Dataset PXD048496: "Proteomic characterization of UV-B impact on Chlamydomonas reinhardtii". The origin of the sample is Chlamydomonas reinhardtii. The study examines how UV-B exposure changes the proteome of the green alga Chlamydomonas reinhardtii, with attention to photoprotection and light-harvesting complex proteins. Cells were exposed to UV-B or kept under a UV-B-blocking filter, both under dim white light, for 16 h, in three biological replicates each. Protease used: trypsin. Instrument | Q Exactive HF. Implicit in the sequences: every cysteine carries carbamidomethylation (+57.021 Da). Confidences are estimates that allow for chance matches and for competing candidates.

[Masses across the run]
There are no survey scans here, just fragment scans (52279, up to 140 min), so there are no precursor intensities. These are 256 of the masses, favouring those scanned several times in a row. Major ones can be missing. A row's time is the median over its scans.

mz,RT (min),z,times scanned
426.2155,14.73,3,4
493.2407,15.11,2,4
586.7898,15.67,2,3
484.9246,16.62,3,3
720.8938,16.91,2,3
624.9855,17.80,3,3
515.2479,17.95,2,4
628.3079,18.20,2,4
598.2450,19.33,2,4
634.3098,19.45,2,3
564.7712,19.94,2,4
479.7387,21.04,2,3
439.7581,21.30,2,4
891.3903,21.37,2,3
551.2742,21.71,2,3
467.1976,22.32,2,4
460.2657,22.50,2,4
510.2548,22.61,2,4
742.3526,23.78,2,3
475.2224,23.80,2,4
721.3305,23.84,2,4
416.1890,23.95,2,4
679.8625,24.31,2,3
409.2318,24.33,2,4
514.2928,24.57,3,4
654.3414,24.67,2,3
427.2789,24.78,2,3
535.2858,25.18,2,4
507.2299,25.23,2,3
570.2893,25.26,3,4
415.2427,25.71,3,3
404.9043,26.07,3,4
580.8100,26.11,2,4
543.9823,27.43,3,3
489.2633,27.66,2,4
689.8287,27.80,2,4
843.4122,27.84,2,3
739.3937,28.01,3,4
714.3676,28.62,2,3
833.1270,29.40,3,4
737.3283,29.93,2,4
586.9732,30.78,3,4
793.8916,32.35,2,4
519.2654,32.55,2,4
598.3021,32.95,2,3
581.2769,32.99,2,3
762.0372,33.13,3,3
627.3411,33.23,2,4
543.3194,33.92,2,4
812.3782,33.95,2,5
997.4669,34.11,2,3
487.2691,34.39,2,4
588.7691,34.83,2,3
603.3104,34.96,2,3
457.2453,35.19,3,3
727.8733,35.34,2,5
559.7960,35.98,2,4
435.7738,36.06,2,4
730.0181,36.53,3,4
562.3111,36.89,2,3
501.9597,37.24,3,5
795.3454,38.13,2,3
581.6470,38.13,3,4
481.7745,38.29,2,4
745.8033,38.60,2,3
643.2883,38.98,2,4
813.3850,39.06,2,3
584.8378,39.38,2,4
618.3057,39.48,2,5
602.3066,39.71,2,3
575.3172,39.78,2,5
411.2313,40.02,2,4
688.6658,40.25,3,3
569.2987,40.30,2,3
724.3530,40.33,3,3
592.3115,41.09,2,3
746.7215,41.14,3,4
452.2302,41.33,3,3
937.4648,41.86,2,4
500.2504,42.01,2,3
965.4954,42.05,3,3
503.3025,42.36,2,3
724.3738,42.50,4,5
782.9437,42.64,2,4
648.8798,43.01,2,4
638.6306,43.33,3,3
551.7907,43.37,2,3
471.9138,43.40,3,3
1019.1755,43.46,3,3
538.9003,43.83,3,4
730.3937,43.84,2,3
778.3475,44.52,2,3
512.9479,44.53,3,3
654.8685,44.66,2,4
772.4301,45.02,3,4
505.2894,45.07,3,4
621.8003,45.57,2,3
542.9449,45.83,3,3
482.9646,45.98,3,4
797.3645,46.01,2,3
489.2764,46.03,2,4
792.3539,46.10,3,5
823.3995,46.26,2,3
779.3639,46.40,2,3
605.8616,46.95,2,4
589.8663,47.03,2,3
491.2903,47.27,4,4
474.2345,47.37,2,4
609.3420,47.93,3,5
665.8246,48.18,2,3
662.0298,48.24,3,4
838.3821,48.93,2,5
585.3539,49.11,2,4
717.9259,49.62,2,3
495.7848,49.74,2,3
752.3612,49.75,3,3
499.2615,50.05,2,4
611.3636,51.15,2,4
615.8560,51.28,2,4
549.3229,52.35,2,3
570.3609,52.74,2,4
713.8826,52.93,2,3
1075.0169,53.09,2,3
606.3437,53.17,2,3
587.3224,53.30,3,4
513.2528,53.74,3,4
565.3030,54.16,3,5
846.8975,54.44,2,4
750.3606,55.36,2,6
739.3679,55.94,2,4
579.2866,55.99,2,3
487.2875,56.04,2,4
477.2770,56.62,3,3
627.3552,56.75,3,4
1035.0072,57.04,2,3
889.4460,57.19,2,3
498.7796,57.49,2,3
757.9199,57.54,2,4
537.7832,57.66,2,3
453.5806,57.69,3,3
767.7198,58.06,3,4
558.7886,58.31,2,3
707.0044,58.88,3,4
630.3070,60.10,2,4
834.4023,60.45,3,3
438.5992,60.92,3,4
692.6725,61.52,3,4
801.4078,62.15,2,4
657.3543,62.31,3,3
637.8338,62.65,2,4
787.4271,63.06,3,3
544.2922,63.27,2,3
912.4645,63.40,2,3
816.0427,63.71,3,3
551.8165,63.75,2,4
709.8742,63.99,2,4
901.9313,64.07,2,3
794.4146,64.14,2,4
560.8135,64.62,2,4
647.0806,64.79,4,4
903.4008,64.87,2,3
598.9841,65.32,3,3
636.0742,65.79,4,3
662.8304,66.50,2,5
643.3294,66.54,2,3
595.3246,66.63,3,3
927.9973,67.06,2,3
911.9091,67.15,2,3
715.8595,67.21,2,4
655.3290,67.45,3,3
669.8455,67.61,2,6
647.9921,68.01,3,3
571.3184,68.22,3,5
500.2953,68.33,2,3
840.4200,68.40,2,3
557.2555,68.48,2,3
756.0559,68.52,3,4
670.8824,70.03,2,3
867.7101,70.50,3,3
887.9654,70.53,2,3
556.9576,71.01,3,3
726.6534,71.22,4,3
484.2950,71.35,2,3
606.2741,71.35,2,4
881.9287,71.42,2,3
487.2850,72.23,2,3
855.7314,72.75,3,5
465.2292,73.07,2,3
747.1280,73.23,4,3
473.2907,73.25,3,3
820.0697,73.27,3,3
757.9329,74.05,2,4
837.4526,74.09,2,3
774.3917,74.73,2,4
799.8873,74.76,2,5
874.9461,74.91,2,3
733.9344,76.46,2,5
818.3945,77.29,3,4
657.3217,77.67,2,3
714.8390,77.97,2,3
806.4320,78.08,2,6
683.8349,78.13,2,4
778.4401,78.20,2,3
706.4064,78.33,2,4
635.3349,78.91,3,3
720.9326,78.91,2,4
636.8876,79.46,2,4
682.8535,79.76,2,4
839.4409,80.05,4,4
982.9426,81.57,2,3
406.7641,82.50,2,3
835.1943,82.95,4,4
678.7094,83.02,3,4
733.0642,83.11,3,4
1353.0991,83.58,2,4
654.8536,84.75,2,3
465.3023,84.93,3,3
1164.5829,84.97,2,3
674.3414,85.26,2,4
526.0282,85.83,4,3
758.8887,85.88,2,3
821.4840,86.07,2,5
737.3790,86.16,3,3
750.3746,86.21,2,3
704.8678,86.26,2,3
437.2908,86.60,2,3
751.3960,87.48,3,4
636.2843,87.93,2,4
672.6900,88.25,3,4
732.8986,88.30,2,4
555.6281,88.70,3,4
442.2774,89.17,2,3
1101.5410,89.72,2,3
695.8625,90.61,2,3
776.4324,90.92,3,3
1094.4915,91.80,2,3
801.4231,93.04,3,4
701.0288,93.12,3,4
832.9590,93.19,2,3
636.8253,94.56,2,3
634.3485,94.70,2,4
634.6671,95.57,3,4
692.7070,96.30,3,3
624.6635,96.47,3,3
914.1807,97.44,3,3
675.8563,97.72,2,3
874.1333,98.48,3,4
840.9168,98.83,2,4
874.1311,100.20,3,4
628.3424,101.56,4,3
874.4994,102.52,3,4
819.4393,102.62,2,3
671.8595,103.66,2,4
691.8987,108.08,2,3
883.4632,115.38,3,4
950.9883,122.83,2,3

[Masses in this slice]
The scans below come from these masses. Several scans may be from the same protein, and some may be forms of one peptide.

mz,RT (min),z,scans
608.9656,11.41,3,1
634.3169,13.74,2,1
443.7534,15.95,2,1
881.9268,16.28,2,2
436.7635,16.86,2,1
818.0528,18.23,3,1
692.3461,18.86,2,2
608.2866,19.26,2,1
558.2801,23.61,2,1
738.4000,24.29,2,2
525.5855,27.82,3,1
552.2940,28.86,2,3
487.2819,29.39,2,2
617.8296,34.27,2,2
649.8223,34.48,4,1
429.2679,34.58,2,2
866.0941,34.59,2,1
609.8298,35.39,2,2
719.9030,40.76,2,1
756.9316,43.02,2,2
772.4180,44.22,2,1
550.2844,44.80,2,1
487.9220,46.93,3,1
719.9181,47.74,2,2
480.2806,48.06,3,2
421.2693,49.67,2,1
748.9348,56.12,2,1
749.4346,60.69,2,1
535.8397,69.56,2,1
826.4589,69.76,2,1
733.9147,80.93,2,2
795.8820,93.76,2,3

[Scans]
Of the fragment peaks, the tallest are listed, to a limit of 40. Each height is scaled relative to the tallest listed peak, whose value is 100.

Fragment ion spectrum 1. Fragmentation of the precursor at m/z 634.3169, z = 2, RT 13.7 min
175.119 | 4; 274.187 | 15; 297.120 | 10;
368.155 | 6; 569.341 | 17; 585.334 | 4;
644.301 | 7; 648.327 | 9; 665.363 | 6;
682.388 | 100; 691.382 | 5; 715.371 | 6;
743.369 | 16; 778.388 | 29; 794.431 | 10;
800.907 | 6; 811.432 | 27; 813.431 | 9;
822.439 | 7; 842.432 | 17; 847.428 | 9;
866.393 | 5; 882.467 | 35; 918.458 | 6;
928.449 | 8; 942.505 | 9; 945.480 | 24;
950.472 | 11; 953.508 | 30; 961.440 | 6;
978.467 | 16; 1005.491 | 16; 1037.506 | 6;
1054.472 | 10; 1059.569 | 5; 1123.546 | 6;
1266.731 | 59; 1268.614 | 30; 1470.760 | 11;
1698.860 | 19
Marked peaks: 175.119 (y1), 274.187 (y2), 297.120 (b3-H2O), 368.155 (b4-H2O), 585.334 (y5), 665.363 (y6-NH3), 682.388 (y6), 811.432 (y7), 882.467 (y8), 953.508 (y9)
Interpretation: EGQAAEPPVDVR, 0.99
Protein: Uncharacterized protein (CHLRE_02g111800v5, A0A2K3E312)

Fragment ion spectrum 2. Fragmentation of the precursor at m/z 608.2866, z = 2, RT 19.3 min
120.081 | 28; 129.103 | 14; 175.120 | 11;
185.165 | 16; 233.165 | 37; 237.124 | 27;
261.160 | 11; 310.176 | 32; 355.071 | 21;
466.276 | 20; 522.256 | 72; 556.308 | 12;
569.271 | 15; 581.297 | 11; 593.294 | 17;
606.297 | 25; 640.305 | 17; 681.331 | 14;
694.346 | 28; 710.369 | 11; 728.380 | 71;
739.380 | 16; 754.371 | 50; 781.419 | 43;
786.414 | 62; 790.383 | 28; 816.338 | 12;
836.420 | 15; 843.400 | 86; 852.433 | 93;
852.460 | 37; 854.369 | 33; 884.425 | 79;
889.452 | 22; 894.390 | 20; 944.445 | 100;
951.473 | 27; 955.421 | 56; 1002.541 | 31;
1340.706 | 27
Marked peaks: 120.081 (immonium F), 129.103 (y1-H2O), 233.165 (a2), 261.160 (b2), 310.176 (y2), 522.256 (y4), 593.294 (y5), 694.346 (y6), 854.369 (y7), 955.421 (y8)
Interpretation: FLTCTAPDYK, 0.99
Protein: Importin N-terminal domain-containing protein (CHLRE_13g562450v5, A0A2K3CZ13)

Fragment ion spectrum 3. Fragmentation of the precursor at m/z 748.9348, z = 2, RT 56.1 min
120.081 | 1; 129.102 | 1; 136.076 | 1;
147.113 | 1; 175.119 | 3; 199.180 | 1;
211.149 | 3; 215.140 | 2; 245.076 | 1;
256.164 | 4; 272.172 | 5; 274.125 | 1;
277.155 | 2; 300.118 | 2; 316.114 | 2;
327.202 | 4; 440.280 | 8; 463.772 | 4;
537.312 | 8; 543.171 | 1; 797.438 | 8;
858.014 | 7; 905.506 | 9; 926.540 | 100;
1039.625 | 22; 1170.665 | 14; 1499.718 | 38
Marked peaks: 175.119 (y1), 256.164 (b3), 327.202 (b4), 463.772 (y8 2+), 926.540 (y8), 1039.625 (y9), 1170.665 (y10)
Interpretation: AALAMLPQQSVVLR, 0.90
Protein: Translation initiation factor IF-2, chloroplastic (CHLRE_07g341850v5, A0A2K3DKN2)

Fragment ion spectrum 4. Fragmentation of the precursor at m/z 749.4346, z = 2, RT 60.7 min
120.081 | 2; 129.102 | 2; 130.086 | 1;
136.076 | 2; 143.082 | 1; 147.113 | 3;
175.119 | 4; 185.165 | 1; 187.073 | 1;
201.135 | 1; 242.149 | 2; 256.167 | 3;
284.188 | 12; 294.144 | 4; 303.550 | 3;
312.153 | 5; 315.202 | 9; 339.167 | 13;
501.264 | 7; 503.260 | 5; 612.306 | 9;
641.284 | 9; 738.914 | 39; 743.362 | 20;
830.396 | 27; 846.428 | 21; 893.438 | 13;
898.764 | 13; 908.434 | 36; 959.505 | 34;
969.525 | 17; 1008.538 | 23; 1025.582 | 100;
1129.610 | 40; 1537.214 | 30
Marked peaks: 143.082 (b2), 175.119 (y1), 256.167 (b3), 846.428 (y8), 959.505 (y9), 1129.610 (y11)
Interpretation: AALIAVITDTSAPVR, 0.60; something else, 0.40
Protein: Pyruvate kinase (CHLRE_03g144847v5, A0A2K3DV78), if the peptide is right

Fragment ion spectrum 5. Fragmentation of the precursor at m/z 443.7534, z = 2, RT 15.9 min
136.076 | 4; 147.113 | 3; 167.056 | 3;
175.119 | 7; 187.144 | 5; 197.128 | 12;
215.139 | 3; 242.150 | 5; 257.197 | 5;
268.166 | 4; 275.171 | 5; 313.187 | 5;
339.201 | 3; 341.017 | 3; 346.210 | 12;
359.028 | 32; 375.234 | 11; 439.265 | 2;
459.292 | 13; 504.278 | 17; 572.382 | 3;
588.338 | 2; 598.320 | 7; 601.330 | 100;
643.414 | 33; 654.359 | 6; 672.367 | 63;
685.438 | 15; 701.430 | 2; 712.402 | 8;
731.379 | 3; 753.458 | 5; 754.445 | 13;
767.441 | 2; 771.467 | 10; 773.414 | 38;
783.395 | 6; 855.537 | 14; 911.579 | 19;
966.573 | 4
Marked peaks: 175.119 (y1), 187.144 (a2), 197.128 (b2-H2O), 215.139 (b2), 268.166 (b3-H2O), 375.234 (y3), 504.278 (y4), 601.330 (y5), 654.359 (y6-H2O), 672.367 (y6), 773.414 (y7)
Interpretation: LTAPELSR, 0.99
Protein: S1 motif domain-containing protein (CHLRE_03g148950v5, A8J2S3)

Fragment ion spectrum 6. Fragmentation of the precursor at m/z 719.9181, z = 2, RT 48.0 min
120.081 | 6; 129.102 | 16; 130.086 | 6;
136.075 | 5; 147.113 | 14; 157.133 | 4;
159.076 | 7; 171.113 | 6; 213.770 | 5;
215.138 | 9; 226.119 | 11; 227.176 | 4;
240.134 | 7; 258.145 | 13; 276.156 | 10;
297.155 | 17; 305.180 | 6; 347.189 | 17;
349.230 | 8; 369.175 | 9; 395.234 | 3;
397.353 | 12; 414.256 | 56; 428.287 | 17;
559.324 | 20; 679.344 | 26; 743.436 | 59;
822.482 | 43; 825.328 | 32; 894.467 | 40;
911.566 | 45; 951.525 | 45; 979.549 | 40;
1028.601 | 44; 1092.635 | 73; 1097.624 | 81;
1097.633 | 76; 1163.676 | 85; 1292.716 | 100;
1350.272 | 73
Marked peaks: 129.102 (y1-H2O), 130.086 (y1-NH3), 147.113 (y1), 227.176 (b2), 258.145 (y2-H2O), 276.156 (y2), 347.189 (y3), 979.549 (b9), 1092.635 (b10), 1097.633 (y10), 1163.676 (b11), 1292.716 (b12)
Interpretation: LLDPDRLVGIAEK, 0.99
Protein: Cytochrome c oxidase polypeptide II (cox2a, Q9AU05)

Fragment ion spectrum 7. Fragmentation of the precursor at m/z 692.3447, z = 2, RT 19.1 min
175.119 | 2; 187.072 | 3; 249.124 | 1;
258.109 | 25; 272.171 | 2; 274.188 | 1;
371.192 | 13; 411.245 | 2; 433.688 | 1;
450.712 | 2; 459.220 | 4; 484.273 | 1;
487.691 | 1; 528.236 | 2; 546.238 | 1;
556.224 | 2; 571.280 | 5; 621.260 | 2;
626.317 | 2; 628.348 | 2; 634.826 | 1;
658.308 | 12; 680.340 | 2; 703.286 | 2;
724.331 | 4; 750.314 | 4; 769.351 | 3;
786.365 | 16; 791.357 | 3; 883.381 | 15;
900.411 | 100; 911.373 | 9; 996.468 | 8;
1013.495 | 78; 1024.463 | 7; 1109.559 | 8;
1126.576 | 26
Marked peaks: 175.119 (y1), 187.072 (b2), 258.109 (b3), 274.188 (y2), 371.192 (b4), 411.245 (y3), 450.712 (y7 2+), 484.273 (b5), 571.280 (y4), 626.317 (y11-NH3 2+), 634.826 (y11 2+), 658.308 (y5), 769.351 (y6-NH3), 786.365 (y6), 883.381 (y7-NH3), 900.411 (y7), 996.468 (y8-NH3), 1013.495 (y8), 1109.559 (y9-NH3), 1126.576 (y9)
Interpretation: [+27.9949]-SAALINQSCHVR, 0.90
Protein: Large ribosomal subunit protein uL6 alpha-beta domain-containing protein (CHLRE_12g494050v5, A8JDP4)

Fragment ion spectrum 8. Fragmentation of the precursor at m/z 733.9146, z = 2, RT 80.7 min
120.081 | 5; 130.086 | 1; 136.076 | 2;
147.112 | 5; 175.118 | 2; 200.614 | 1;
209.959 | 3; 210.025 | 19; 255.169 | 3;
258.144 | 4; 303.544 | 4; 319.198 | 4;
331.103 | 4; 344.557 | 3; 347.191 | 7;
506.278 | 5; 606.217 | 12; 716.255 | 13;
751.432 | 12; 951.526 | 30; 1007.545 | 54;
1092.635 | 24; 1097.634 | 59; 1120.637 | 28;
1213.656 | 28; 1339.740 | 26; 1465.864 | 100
Marked peaks: 130.086 (y1-NH3), 147.112 (y1), 255.169 (b2), 258.144 (y2-H2O), 347.191 (y3), 1007.545 (b9), 1092.635 (a10), 1097.634 (y10), 1120.637 (b10)
Interpretation: [+27.9949]-LLDPDRLVGIAEK, 0.40; something else, 0.60
Protein: Cytochrome c oxidase polypeptide II (cox2a, Q9AU05), if the peptide is right

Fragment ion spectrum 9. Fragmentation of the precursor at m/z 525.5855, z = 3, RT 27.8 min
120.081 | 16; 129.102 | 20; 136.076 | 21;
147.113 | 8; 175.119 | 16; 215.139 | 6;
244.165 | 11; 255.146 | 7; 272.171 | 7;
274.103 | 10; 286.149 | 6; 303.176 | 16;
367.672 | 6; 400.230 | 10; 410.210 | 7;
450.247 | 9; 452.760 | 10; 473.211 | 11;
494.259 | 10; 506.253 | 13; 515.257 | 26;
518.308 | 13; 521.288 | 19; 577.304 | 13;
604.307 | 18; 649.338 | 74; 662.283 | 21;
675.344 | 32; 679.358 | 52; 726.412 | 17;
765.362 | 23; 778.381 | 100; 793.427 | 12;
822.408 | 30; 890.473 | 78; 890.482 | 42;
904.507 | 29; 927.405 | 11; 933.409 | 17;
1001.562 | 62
Marked peaks: 129.102 (y1-H2O), 136.076 (immonium Y), 147.113 (y1), 244.165 (y2), 494.259 (y4)
Interpretation: KGYDILEDM[+15.9949]YSPK, 0.85; something else, 0.15
Protein: Importin N-terminal domain-containing protein (CHLRE_13g562450v5, A0A2K3CZ13)

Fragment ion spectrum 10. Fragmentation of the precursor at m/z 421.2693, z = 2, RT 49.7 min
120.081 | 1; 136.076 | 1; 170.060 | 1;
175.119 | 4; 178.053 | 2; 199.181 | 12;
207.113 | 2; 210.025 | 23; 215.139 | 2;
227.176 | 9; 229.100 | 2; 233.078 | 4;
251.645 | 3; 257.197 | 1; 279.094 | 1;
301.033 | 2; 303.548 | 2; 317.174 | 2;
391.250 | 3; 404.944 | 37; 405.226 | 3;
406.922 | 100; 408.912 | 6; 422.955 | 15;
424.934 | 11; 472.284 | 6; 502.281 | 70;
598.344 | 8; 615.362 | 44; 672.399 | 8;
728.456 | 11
Marked peaks: 175.119 (y1), 199.181 (a2), 227.176 (b2), 229.100 (PM internal), 251.645 (y4 2+), 405.226 (y3), 502.281 (y4), 598.344 (y5-NH3), 615.362 (y5), 728.456 (y6)
Interpretation: LLLPMVR, 0.99
Protein: GYF domain-containing protein (CHLRE_17g727100v5, A8J6R5)

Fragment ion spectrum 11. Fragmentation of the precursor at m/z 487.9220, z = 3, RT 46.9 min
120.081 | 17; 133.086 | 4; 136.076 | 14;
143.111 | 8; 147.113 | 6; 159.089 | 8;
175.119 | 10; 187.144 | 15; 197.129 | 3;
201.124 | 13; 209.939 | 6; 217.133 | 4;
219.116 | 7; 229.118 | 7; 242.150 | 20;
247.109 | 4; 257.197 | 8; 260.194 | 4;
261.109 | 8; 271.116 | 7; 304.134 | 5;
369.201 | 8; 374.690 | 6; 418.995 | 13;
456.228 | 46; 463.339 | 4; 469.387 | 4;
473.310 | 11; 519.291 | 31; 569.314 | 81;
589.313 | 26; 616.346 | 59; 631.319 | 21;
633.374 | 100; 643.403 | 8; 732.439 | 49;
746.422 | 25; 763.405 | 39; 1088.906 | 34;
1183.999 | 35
Marked peaks: 136.076 (immonium Y), 175.119 (y1), 219.116 (a2), 247.109 (b2), 304.134 (b3), 369.201 (y3), 456.228 (y4), 569.314 (y5), 631.319 (b6)
Interpretation: M[+15.9949]VGVVEYVLSGHR, 0.99
Protein: Uncharacterized protein (CHLRE_11g477850v5, A0A2K3D8G2)

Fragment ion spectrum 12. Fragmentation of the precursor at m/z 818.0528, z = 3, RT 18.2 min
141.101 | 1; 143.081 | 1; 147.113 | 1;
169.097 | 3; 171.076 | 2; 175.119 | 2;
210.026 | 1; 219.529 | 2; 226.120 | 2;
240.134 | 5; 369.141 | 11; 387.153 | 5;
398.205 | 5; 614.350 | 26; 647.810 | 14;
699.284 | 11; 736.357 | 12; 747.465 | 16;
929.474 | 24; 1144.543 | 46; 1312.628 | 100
Marked peaks: 141.101 (PA-CO internal), 143.081 (AA internal), 147.113 (y1), 169.097 (PA internal), 171.076 (a2), 226.120 (QP internal), 240.134 (APA internal), 369.141 (b4-H2O), 387.153 (b4), 398.205 (PAAAS internal), 614.350 (y6), 647.810 (y13-H2O 2+), 1144.543 (y11), 1312.628 (y13)
Interpretation: [-17.0265]-QSSTPAPAAASSTPATDGEQPAAEVK, 0.60; something else, 0.40
Protein: Uncharacterized protein (CHLRE_02g111800v5, A0A2K3E312), if the peptide is right

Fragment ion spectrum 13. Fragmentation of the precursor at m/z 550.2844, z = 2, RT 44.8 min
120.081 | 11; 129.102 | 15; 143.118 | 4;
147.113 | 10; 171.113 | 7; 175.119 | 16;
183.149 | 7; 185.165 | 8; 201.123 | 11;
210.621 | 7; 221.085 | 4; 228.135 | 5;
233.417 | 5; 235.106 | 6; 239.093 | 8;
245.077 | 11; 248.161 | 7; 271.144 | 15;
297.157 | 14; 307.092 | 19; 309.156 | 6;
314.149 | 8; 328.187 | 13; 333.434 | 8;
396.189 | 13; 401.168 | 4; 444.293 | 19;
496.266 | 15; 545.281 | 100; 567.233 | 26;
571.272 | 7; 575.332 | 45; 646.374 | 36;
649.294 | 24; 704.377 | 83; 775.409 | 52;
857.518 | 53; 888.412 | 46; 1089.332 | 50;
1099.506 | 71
Marked peaks: 175.119 (y1), 297.157 (a3), 396.189 (b4), 444.293 (y4), 575.332 (y5), 704.377 (y6), 775.409 (y7)
Interpretation: [-17.0265]-QNVAEMVVAR, 0.98
Protein: Uncharacterized protein (CHLRE_11g477850v5, A0A2K3D8G2)

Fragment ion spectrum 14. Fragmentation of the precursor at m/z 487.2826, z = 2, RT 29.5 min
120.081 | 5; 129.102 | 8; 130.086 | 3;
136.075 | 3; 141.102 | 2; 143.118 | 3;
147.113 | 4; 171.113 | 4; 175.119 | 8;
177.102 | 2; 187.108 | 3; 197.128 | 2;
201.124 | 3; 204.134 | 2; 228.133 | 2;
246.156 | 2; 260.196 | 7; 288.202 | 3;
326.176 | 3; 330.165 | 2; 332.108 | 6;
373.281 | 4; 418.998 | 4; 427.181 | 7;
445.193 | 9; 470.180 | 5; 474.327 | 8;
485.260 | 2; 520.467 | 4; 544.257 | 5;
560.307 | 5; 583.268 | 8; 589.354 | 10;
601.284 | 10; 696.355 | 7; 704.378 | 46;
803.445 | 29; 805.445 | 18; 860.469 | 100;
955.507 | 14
Marked peaks: 129.102 (y1-H2O), 130.086 (y1-NH3), 143.118 (a2), 147.113 (y1), 171.113 (b2), 260.196 (y2), 330.165 (DTL internal), 332.108 (DDT internal), 373.281 (y3), 445.193 (DDTL internal), 474.327 (y4), 583.268 (b6-H2O), 589.354 (y5), 601.284 (b6), 696.355 (b7-H2O), 704.378 (y6), 803.445 (y7), 860.469 (y8)
Interpretation: LGVDDTLIK, 0.99
Protein: NAD(P)-binding domain-containing protein (CHLRE_06g279850v5, A0A2K3DPM9)

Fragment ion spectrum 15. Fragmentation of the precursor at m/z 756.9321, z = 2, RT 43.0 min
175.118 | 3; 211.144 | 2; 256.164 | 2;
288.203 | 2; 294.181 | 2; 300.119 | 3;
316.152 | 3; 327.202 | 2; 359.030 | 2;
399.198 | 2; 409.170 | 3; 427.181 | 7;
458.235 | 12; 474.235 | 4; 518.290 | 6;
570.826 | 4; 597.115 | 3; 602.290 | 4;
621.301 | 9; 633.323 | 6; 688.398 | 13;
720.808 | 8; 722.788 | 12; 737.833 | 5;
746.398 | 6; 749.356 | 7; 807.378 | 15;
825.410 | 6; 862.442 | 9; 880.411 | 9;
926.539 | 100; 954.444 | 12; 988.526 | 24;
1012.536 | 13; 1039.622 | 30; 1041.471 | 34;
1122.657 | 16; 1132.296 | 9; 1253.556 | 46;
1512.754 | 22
Against scan 3, the neutral mass is about 15.99 Da heavier. Shared peaks include that scan's b3, b4, y1, y8 and y9.
Marked peaks: 175.118 (y1), 256.164 (b3), 288.203 (y2), 327.202 (b4), 474.235 (b5), 926.539 (y8), 1039.622 (y9), 1122.657 (y10-CH4SO)
Interpretation: AALAM[+15.9949]LPQQSVVLR, 0.90
Protein: Translation initiation factor IF-2, chloroplastic (CHLRE_07g341850v5, A0A2K3DKN2)

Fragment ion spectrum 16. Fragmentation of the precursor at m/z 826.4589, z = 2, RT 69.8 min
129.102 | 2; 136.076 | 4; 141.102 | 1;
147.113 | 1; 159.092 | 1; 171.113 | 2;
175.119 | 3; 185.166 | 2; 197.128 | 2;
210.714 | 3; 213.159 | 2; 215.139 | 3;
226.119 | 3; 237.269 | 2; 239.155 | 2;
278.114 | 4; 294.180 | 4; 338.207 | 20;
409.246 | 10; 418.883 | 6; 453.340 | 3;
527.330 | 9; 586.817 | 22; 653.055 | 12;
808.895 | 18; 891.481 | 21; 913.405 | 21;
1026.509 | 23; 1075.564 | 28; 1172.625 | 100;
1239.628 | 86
Marked peaks: 129.102 (y1-H2O), 136.076 (immonium Y), 147.113 (y1), 197.128 (a2), 226.119 (PQ internal), 338.207 (b3), 409.246 (b4), 586.817 (y11 2+), 891.481 (y8), 1075.564 (y10), 1172.625 (b12)
Interpretation: [-17.0265]-QLLAAPPSPQVSGYIK, 0.90
Protein: Importin N-terminal domain-containing protein (CHLRE_13g562450v5, A0A2K3CZ13)

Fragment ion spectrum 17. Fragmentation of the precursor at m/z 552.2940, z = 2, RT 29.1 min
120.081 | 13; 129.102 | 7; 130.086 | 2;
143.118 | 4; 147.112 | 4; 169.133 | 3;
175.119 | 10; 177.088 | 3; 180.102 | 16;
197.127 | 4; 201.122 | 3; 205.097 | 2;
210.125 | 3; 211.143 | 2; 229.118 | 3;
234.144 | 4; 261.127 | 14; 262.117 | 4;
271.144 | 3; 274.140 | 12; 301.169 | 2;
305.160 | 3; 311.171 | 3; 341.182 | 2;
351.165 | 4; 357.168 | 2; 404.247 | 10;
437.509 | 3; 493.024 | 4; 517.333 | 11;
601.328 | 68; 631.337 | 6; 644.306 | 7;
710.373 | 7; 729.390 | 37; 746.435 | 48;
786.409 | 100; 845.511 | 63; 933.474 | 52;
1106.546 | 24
Marked peaks: 120.081 (immonium F), 143.118 (a2), 175.119 (y1), 201.122 (TV internal), 205.097 (FG internal), 229.118 (VE internal), 262.117 (FGG internal), 301.169 (y5 2+), 601.328 (y5), 729.390 (y7), 786.409 (y8), 933.474 (y9)
Interpretation: GLFGGAPTVER, 0.95
Protein: Uncharacterized protein (CHLRE_02g087600v5, A0A2K3E133)

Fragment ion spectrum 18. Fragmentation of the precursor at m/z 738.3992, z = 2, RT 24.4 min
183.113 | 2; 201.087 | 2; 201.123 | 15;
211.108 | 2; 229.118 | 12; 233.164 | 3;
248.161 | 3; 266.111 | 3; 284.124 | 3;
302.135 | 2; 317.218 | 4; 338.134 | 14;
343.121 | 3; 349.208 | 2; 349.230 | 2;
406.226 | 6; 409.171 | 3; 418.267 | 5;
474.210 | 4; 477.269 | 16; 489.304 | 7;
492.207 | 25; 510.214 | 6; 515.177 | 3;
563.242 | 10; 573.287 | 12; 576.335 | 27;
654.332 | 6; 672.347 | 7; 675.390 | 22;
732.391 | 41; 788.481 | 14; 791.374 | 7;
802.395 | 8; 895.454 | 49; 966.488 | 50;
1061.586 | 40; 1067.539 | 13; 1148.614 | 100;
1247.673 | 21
Marked peaks: 201.123 (a2), 211.108 (b2-H2O), 229.118 (b2), 248.161 (y2), 349.208 (y3), 406.226 (y4), 477.269 (y5), 576.335 (y6), 675.390 (y7), 788.481 (y8), 1061.586 (y11), 1148.614 (y12), 1247.673 (y13)
Interpretation: EVVSGDTLVVAGTTK, 0.99
Protein: Uncharacterized protein (CHLRE_11g477850v5, A0A2K3D8G2)

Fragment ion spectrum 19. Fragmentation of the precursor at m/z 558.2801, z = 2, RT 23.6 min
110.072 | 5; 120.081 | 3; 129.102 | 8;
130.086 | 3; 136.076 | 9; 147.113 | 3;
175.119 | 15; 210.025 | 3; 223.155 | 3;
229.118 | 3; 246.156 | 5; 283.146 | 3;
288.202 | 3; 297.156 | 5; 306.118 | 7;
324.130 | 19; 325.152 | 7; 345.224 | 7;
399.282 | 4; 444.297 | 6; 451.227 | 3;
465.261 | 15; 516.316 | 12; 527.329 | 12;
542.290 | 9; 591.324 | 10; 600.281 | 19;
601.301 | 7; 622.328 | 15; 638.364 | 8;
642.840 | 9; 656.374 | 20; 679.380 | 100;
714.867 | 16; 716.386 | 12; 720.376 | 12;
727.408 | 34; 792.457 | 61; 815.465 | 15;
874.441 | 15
Relative to scan 13, this peptide measures about 15.99 Da heavier. Recurring here: that scan's y1 and y4. Moved by the same mass: that scan's y5 to 591.324, y6 to 720.376.
Marked peaks: 175.119 (y1), 246.156 (y2), 297.156 (a3), 325.152 (b3), 345.224 (y3), 444.297 (y4), 527.329 (y5-CH4SO), 591.324 (y5), 656.374 (y6-CH4SO), 720.376 (y6), 727.408 (y7-CH4SO)
Interpretation: [-17.0265]-QNVAEM[+15.9949]VVAR, 0.90
Protein: Uncharacterized protein (CHLRE_11g477850v5, A0A2K3D8G2)

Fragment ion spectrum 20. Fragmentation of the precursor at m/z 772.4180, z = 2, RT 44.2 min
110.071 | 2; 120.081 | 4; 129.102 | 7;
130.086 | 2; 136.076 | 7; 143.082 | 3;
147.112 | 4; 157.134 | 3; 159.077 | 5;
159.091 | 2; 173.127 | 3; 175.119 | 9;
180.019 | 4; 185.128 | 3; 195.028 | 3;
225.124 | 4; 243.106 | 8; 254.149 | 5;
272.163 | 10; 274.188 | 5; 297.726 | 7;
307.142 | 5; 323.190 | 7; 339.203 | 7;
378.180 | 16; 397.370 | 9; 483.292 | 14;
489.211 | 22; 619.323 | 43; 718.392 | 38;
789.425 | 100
Marked peaks: 129.102 (y1-H2O), 130.086 (y1-NH3), 147.112 (y1), 157.134 (AL-CO internal), 159.077 (b2), 185.128 (AL internal), 254.149 (b3-H2O), 272.163 (b3), 307.142 (y2), 378.180 (y3), 489.211 (y4-NH3), 619.323 (y5), 718.392 (y6), 789.425 (y7)
Interpretation: SALQNQLAVLQACK, 0.99
Protein: Uncharacterized protein (CHLRE_06g278169v5, A8J927)

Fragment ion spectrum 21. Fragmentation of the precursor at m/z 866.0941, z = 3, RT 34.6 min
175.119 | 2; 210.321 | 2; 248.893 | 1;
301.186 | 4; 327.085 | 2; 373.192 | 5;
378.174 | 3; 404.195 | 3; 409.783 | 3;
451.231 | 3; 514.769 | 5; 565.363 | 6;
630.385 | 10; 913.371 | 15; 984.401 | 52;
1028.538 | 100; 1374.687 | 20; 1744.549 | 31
Marked peaks: 175.119 (y1), 514.769 (y9 2+), 630.385 (y5), 913.371 (b10), 984.401 (b11), 1028.538 (y9)
Interpretation: SESHESGAGAAPQFVIPDADKEVVR, 0.60; something else, 0.40
Protein: Importin N-terminal domain-containing protein (CHLRE_13g562450v5, A0A2K3CZ13), if the peptide is right

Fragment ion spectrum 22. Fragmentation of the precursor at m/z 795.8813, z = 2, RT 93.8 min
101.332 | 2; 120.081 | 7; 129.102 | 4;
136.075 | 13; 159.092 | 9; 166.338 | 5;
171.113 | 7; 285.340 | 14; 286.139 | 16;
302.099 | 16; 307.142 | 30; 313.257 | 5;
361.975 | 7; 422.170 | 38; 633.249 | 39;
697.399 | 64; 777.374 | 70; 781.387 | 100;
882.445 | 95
Marked peaks: 120.081 (immonium F), 129.102 (y1-H2O), 171.113 (b2), 286.139 (b3), 302.099 (GDE internal), 307.142 (y2), 422.170 (y3), 781.387 (y6), 882.445 (y7)
Interpretation: IGDEFFTFIVDCK, 0.99
Protein: T-complex protein 1 subunit gamma (CHLRE_10g443250v5, A8II42)

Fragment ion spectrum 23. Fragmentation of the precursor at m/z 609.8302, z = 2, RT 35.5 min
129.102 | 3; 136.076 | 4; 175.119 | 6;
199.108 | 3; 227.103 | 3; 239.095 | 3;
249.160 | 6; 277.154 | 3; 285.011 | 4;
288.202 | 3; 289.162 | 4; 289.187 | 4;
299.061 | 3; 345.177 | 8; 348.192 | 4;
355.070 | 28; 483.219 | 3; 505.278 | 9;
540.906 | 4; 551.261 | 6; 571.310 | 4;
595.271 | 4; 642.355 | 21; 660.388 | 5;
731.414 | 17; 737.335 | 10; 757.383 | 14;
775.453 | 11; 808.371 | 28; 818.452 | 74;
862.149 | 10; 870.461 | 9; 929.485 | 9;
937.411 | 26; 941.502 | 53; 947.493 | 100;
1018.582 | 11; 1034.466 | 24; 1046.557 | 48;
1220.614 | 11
Marked peaks: 175.119 (y1), 288.202 (y2), 660.388 (y5), 731.414 (y6), 818.452 (y7), 929.485 (y8-H2O), 947.493 (y8), 1046.557 (y9)
Interpretation: TAVESAQMLLR, 0.99
Protein: T-complex protein 1 subunit gamma (CHLRE_10g443250v5, A8II42)

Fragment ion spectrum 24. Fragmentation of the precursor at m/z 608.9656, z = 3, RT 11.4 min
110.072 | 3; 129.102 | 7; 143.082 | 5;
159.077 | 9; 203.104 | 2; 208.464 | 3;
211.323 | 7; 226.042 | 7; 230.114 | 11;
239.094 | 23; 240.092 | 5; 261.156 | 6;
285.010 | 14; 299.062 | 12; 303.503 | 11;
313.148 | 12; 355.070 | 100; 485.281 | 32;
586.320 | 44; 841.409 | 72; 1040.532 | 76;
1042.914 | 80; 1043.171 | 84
Marked peaks: 110.072 (immonium H), 129.102 (y1-H2O), 159.077 (b2), 230.114 (b3), 841.409 (y9), 1040.532 (y12)
Interpretation: SAAAEVGAGAGAAGGHEATAAK, 0.60; something else, 0.40
Protein: Uncharacterized protein (CHLRE_06g285850v5, A0A2K3DPZ3), if the peptide is right

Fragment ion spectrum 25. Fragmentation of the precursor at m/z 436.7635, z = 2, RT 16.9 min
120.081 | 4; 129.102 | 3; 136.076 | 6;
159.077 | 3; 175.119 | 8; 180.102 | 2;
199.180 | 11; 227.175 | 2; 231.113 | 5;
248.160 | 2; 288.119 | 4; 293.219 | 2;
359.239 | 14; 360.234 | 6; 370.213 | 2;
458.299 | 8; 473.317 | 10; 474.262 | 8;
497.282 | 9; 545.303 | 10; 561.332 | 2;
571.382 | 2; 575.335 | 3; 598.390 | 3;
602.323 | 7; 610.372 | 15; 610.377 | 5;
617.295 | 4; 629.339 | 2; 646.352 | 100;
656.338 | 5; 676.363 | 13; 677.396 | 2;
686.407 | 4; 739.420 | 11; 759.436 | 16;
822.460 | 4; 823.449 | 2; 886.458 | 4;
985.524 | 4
Marked peaks: 175.119 (y1), 199.180 (a2), 227.175 (b2), 288.119 (TAD internal), 359.239 (y3), 474.262 (y4), 545.303 (y5), 646.352 (y6), 759.436 (y7)
Interpretation: IITADIAR, 0.99
Protein: S1 motif domain-containing protein (CHLRE_03g148950v5, A8J2S3)

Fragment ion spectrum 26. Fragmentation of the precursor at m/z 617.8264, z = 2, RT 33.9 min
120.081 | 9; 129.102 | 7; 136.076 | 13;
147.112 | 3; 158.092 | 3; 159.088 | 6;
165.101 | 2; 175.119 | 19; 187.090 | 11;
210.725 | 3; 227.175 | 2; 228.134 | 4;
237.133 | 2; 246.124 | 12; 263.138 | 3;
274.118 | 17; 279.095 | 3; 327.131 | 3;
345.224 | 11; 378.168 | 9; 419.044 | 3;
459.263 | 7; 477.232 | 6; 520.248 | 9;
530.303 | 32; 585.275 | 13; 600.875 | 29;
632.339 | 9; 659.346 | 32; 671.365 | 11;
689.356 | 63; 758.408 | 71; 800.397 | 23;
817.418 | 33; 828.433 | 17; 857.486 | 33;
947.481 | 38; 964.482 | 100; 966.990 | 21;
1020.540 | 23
Marked peaks: 136.076 (immonium Y), 158.092 (y1-NH3), 175.119 (y1), 378.168 (b3), 459.263 (y4), 477.232 (b4), 530.303 (y5), 659.346 (y6), 758.408 (y7), 857.486 (y8), 1020.540 (y9)
Interpretation: VDYVVEAIGNR, 0.99
Protein: Uncharacterized protein (CHLRE_11g477850v5, A0A2K3D8G2)

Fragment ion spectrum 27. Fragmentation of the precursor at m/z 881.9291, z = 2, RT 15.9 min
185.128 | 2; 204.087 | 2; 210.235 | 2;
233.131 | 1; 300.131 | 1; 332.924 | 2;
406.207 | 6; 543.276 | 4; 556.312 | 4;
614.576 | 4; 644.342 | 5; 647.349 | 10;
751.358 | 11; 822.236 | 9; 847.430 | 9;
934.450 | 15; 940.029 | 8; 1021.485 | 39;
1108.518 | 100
Marked peaks: 185.128 (b2), 406.207 (y4), 647.349 (y7), 847.430 (y9), 934.450 (y10), 1021.485 (y11), 1108.518 (y12)
Interpretation: IAEGGGGISSSAEAGISSGR, 0.90
Protein: proline dehydrogenase (CHLRE_16g648350v5, A0A2K3CSN7)

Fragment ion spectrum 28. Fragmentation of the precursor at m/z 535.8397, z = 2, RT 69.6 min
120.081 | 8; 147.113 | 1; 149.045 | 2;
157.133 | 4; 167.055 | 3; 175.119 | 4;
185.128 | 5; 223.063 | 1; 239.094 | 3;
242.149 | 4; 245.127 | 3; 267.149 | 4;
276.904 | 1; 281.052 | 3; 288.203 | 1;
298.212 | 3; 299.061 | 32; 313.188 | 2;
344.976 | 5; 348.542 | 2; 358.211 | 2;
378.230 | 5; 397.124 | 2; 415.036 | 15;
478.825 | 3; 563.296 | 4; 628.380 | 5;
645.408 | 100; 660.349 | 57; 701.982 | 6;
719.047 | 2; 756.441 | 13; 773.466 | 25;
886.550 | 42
Marked peaks: 120.081 (immonium F), 157.133 (a2), 175.119 (y1), 185.128 (b2), 242.149 (LQ internal), 245.127 (PF internal), 288.203 (y2), 298.212 (b3), 358.211 (PFI internal), 628.380 (y5-NH3), 645.408 (y5), 756.441 (y6-NH3), 773.466 (y6), 886.550 (y7)
Interpretation: ALLQPFILR, 0.99
Protein: Uncharacterized protein (CHLRE_02g087600v5, A0A2K3E133)

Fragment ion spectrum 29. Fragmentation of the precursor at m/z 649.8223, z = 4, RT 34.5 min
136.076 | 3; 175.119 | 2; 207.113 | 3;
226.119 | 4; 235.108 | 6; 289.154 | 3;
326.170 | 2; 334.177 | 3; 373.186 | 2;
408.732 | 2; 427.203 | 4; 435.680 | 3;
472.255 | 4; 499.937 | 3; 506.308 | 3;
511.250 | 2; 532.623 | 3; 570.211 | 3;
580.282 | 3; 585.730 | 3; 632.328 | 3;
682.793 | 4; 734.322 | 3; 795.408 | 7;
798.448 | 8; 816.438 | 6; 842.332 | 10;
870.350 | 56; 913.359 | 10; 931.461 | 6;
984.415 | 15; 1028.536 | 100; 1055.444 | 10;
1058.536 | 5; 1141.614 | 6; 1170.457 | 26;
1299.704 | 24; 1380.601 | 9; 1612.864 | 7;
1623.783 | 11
Marked peaks: 175.119 (y1), 226.119 (PQ internal), 326.170 (IPD internal), 373.186 (PQF internal), 408.732 (y7 2+), 472.255 (PQFV internal), 570.211 (b5), 798.448 (y7-H2O), 842.332 (b9), 913.359 (b10), 984.415 (b11), 1028.536 (y9), 1141.614 (y10), 1612.864 (y14)
Interpretation: SESHESGAGAAPQFVIPDADKEVVR, 0.90
Protein: Importin N-terminal domain-containing protein (CHLRE_13g562450v5, A0A2K3CZ13)

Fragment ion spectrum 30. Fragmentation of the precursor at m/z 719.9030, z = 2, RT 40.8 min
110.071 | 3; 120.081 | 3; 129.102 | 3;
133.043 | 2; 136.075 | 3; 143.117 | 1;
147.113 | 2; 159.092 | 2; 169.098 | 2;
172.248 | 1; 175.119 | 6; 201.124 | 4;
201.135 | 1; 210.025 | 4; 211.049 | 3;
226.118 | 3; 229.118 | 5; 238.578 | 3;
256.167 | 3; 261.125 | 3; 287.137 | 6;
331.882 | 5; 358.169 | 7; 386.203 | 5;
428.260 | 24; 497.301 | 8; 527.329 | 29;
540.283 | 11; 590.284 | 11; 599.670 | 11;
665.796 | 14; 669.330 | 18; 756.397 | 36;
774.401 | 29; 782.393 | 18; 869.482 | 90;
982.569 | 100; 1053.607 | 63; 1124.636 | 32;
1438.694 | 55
Marked peaks: 169.098 (b2-H2O), 175.119 (y1), 256.167 (AAI internal), 287.137 (SQA internal), 358.169 (SQAA internal), 386.203 (b4), 428.260 (y4), 527.329 (y5), 756.397 (y7), 869.482 (y8), 982.569 (y9), 1053.607 (y10), 1124.636 (y11)
Interpretation: VSQAAILNDVPVGR, 0.99
Protein: Pyruvate kinase (CHLRE_03g144847v5, A0A2K3DV78)

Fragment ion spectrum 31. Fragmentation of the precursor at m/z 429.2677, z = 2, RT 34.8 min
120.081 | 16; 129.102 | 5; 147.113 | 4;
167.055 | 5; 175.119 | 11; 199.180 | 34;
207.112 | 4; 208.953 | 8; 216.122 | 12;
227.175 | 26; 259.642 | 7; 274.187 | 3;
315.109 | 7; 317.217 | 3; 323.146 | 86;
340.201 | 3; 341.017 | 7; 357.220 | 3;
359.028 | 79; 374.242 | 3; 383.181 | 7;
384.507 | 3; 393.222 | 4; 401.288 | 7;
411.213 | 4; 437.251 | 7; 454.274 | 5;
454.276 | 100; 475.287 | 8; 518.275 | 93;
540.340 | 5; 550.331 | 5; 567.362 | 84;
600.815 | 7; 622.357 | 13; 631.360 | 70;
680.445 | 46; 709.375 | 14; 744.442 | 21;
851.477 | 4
Compared with scan 10, the neutral mass is about 16.00 Da heavier. Recurring here: scan 10's b2 and y1. Shifted by that mass, divided by the ion's charge: that scan's y4 to 518.275, y4 2+ to 259.642, y5 to 631.360, y6 to 744.442.
Marked peaks: 175.119 (y1), 199.180 (a2), 227.175 (b2), 259.642 (y4 2+), 274.187 (y2), 454.276 (y4-CH4SO), 518.275 (y4), 567.362 (y5-CH4SO), 631.360 (y5), 680.445 (y6-CH4SO), 744.442 (y6)
Interpretation: LLLPM[+15.9949]VR, 0.99
Protein: GYF domain-containing protein (CHLRE_17g727100v5, A8J6R5)

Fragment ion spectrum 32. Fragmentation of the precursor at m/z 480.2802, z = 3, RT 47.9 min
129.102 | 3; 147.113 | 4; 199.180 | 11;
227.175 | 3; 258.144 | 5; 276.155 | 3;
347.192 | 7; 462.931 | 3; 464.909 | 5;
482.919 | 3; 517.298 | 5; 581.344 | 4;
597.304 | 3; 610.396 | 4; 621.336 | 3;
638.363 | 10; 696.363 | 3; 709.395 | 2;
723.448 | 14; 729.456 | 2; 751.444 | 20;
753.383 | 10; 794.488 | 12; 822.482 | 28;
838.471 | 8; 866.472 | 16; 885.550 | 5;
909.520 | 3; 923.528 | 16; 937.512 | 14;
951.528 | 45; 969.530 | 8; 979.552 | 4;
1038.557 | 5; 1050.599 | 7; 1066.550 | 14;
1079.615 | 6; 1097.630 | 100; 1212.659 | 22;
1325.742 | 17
The same neutral mass as scan 6, at another charge and at about the same time. The peaks in common include scan 6's b2, b9, y1, y2, y3 and y10.
Marked peaks: 129.102 (y1-H2O), 147.113 (y1), 199.180 (a2), 227.175 (b2), 258.144 (y2-H2O), 276.155 (y2), 347.192 (y3), 517.298 (y5), 581.344 (PDRLV internal), 638.363 (PDRLVG internal), 729.456 (y7), 885.550 (y8), 979.552 (b9), 1079.615 (y10-H2O), 1097.630 (y10), 1212.659 (y11), 1325.742 (y12)
Interpretation: LLDPDRLVGIAEK, 0.99
Protein: Cytochrome c oxidase polypeptide II (cox2a, Q9AU05)

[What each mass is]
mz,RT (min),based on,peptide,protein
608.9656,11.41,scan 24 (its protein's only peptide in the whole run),SAAAEVGAGAGAAGGHEATAAK (uncertain),"Uncharacterized protein (A0A2K3DPZ3), if the peptide is right (rests on one peptide)"
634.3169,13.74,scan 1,EGQAAEPPVDVR,Uncharacterized protein (A0A2K3E312)
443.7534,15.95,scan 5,LTAPELSR,S1 motif domain-containing protein (A8J2S3)
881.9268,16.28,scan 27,IAEGGGGISSSAEAGISSGR,proline dehydrogenase (A0A2K3CSN7)
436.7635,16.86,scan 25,IITADIAR,S1 motif domain-containing protein (A8J2S3)
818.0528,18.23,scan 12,[-17.0265]-QSSTPAPAAASSTPATDGEQPAAEVK (uncertain),"Uncharacterized protein (A0A2K3E312), if the peptide is right"
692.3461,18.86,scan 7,[+27.9949]-SAALINQSCHVR,Large ribosomal subunit protein uL6 alpha-beta domain-containing protein (A8JDP4)
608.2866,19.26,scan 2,FLTCTAPDYK,Importin N-terminal domain-containing protein (A0A2K3CZ13)
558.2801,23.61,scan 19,[-17.0265]-QNVAEM[+15.9949]VVAR,Uncharacterized protein (A0A2K3D8G2)
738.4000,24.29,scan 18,EVVSGDTLVVAGTTK,Uncharacterized protein (A0A2K3D8G2)
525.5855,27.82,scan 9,KGYDILEDM[+15.9949]YSPK,Importin N-terminal domain-containing protein (A0A2K3CZ13)
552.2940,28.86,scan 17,GLFGGAPTVER,Uncharacterized protein (A0A2K3E133)
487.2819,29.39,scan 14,LGVDDTLIK,NAD(P)-binding domain-containing protein (A0A2K3DPM9)
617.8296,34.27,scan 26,VDYVVEAIGNR,Uncharacterized protein (A0A2K3D8G2)
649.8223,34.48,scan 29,SESHESGAGAAPQFVIPDADKEVVR,Importin N-terminal domain-containing protein (A0A2K3CZ13)
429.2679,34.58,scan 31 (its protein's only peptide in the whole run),LLLPM[+15.9949]VR,GYF domain-containing protein (A8J6R5) (rests on one peptide)
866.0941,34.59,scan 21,SESHESGAGAAPQFVIPDADKEVVR (uncertain),"Importin N-terminal domain-containing protein (A0A2K3CZ13), if the peptide is right"
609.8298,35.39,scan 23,TAVESAQMLLR,T-complex protein 1 subunit gamma (A8II42)
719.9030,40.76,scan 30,VSQAAILNDVPVGR,Pyruvate kinase (A0A2K3DV78)
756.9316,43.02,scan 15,AALAM[+15.9949]LPQQSVVLR,"Translation initiation factor IF-2, chloroplastic (A0A2K3DKN2)"
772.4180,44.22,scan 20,SALQNQLAVLQACK,Uncharacterized protein (A8J927)
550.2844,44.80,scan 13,[-17.0265]-QNVAEMVVAR,Uncharacterized protein (A0A2K3D8G2)
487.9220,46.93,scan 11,M[+15.9949]VGVVEYVLSGHR,Uncharacterized protein (A0A2K3D8G2)
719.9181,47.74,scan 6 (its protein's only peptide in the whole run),LLDPDRLVGIAEK,cox2a (rests on one peptide)
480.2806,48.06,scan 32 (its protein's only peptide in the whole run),LLDPDRLVGIAEK,cox2a (rests on one peptide)
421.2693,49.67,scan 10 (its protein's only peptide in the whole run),LLLPMVR,GYF domain-containing protein (A8J6R5) (rests on one peptide)
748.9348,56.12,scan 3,AALAMLPQQSVVLR,"Translation initiation factor IF-2, chloroplastic (A0A2K3DKN2)"
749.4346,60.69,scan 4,AALIAVITDTSAPVR (uncertain),"Pyruvate kinase (A0A2K3DV78), if the peptide is right"
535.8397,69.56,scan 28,ALLQPFILR,Uncharacterized protein (A0A2K3E133)
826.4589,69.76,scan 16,[-17.0265]-QLLAAPPSPQVSGYIK,Importin N-terminal domain-containing protein (A0A2K3CZ13)
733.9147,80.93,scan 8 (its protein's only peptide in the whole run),[+27.9949]-LLDPDRLVGIAEK (only a guess),"cox2a, if the peptide is right (rests on one peptide)"
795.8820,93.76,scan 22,IGDEFFTFIVDCK,T-complex protein 1 subunit gamma (A8II42)

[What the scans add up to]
- Scans 2, 9, 16 and 29: 4 peptides of Importin N-terminal domain-containing protein (CHLRE_13g562450v5, A0A2K3CZ13). These scans cover residues 73-97, 192-207, 385-397 and 737-746 of its 1042 residues. Scan 21 may belong here too.
- Scans 5 and 25: 2 peptides of S1 motif domain-containing protein (CHLRE_03g148950v5, A8J2S3). These scans cover residues 147-154 and 336-343 of its 360 residues.
- Scans 11, 13, 18, 19 and 26: 4 peptides of Uncharacterized protein (CHLRE_11g477850v5, A0A2K3D8G2). These scans cover residues 12-26, 79-89, 504-513 and 584-596 of its 1060 residues.
- Scans 17 and 28: 2 peptides of Uncharacterized protein (CHLRE_02g087600v5, A0A2K3E133). These scans cover residues 643-651 and 791-801 of its 1162 residues.
- Scans 22 and 23: 2 peptides of T-complex protein 1 subunit gamma (CHLRE_10g443250v5, A8II42). These scans cover residues 354-366 and 507-517 of its 555 residues.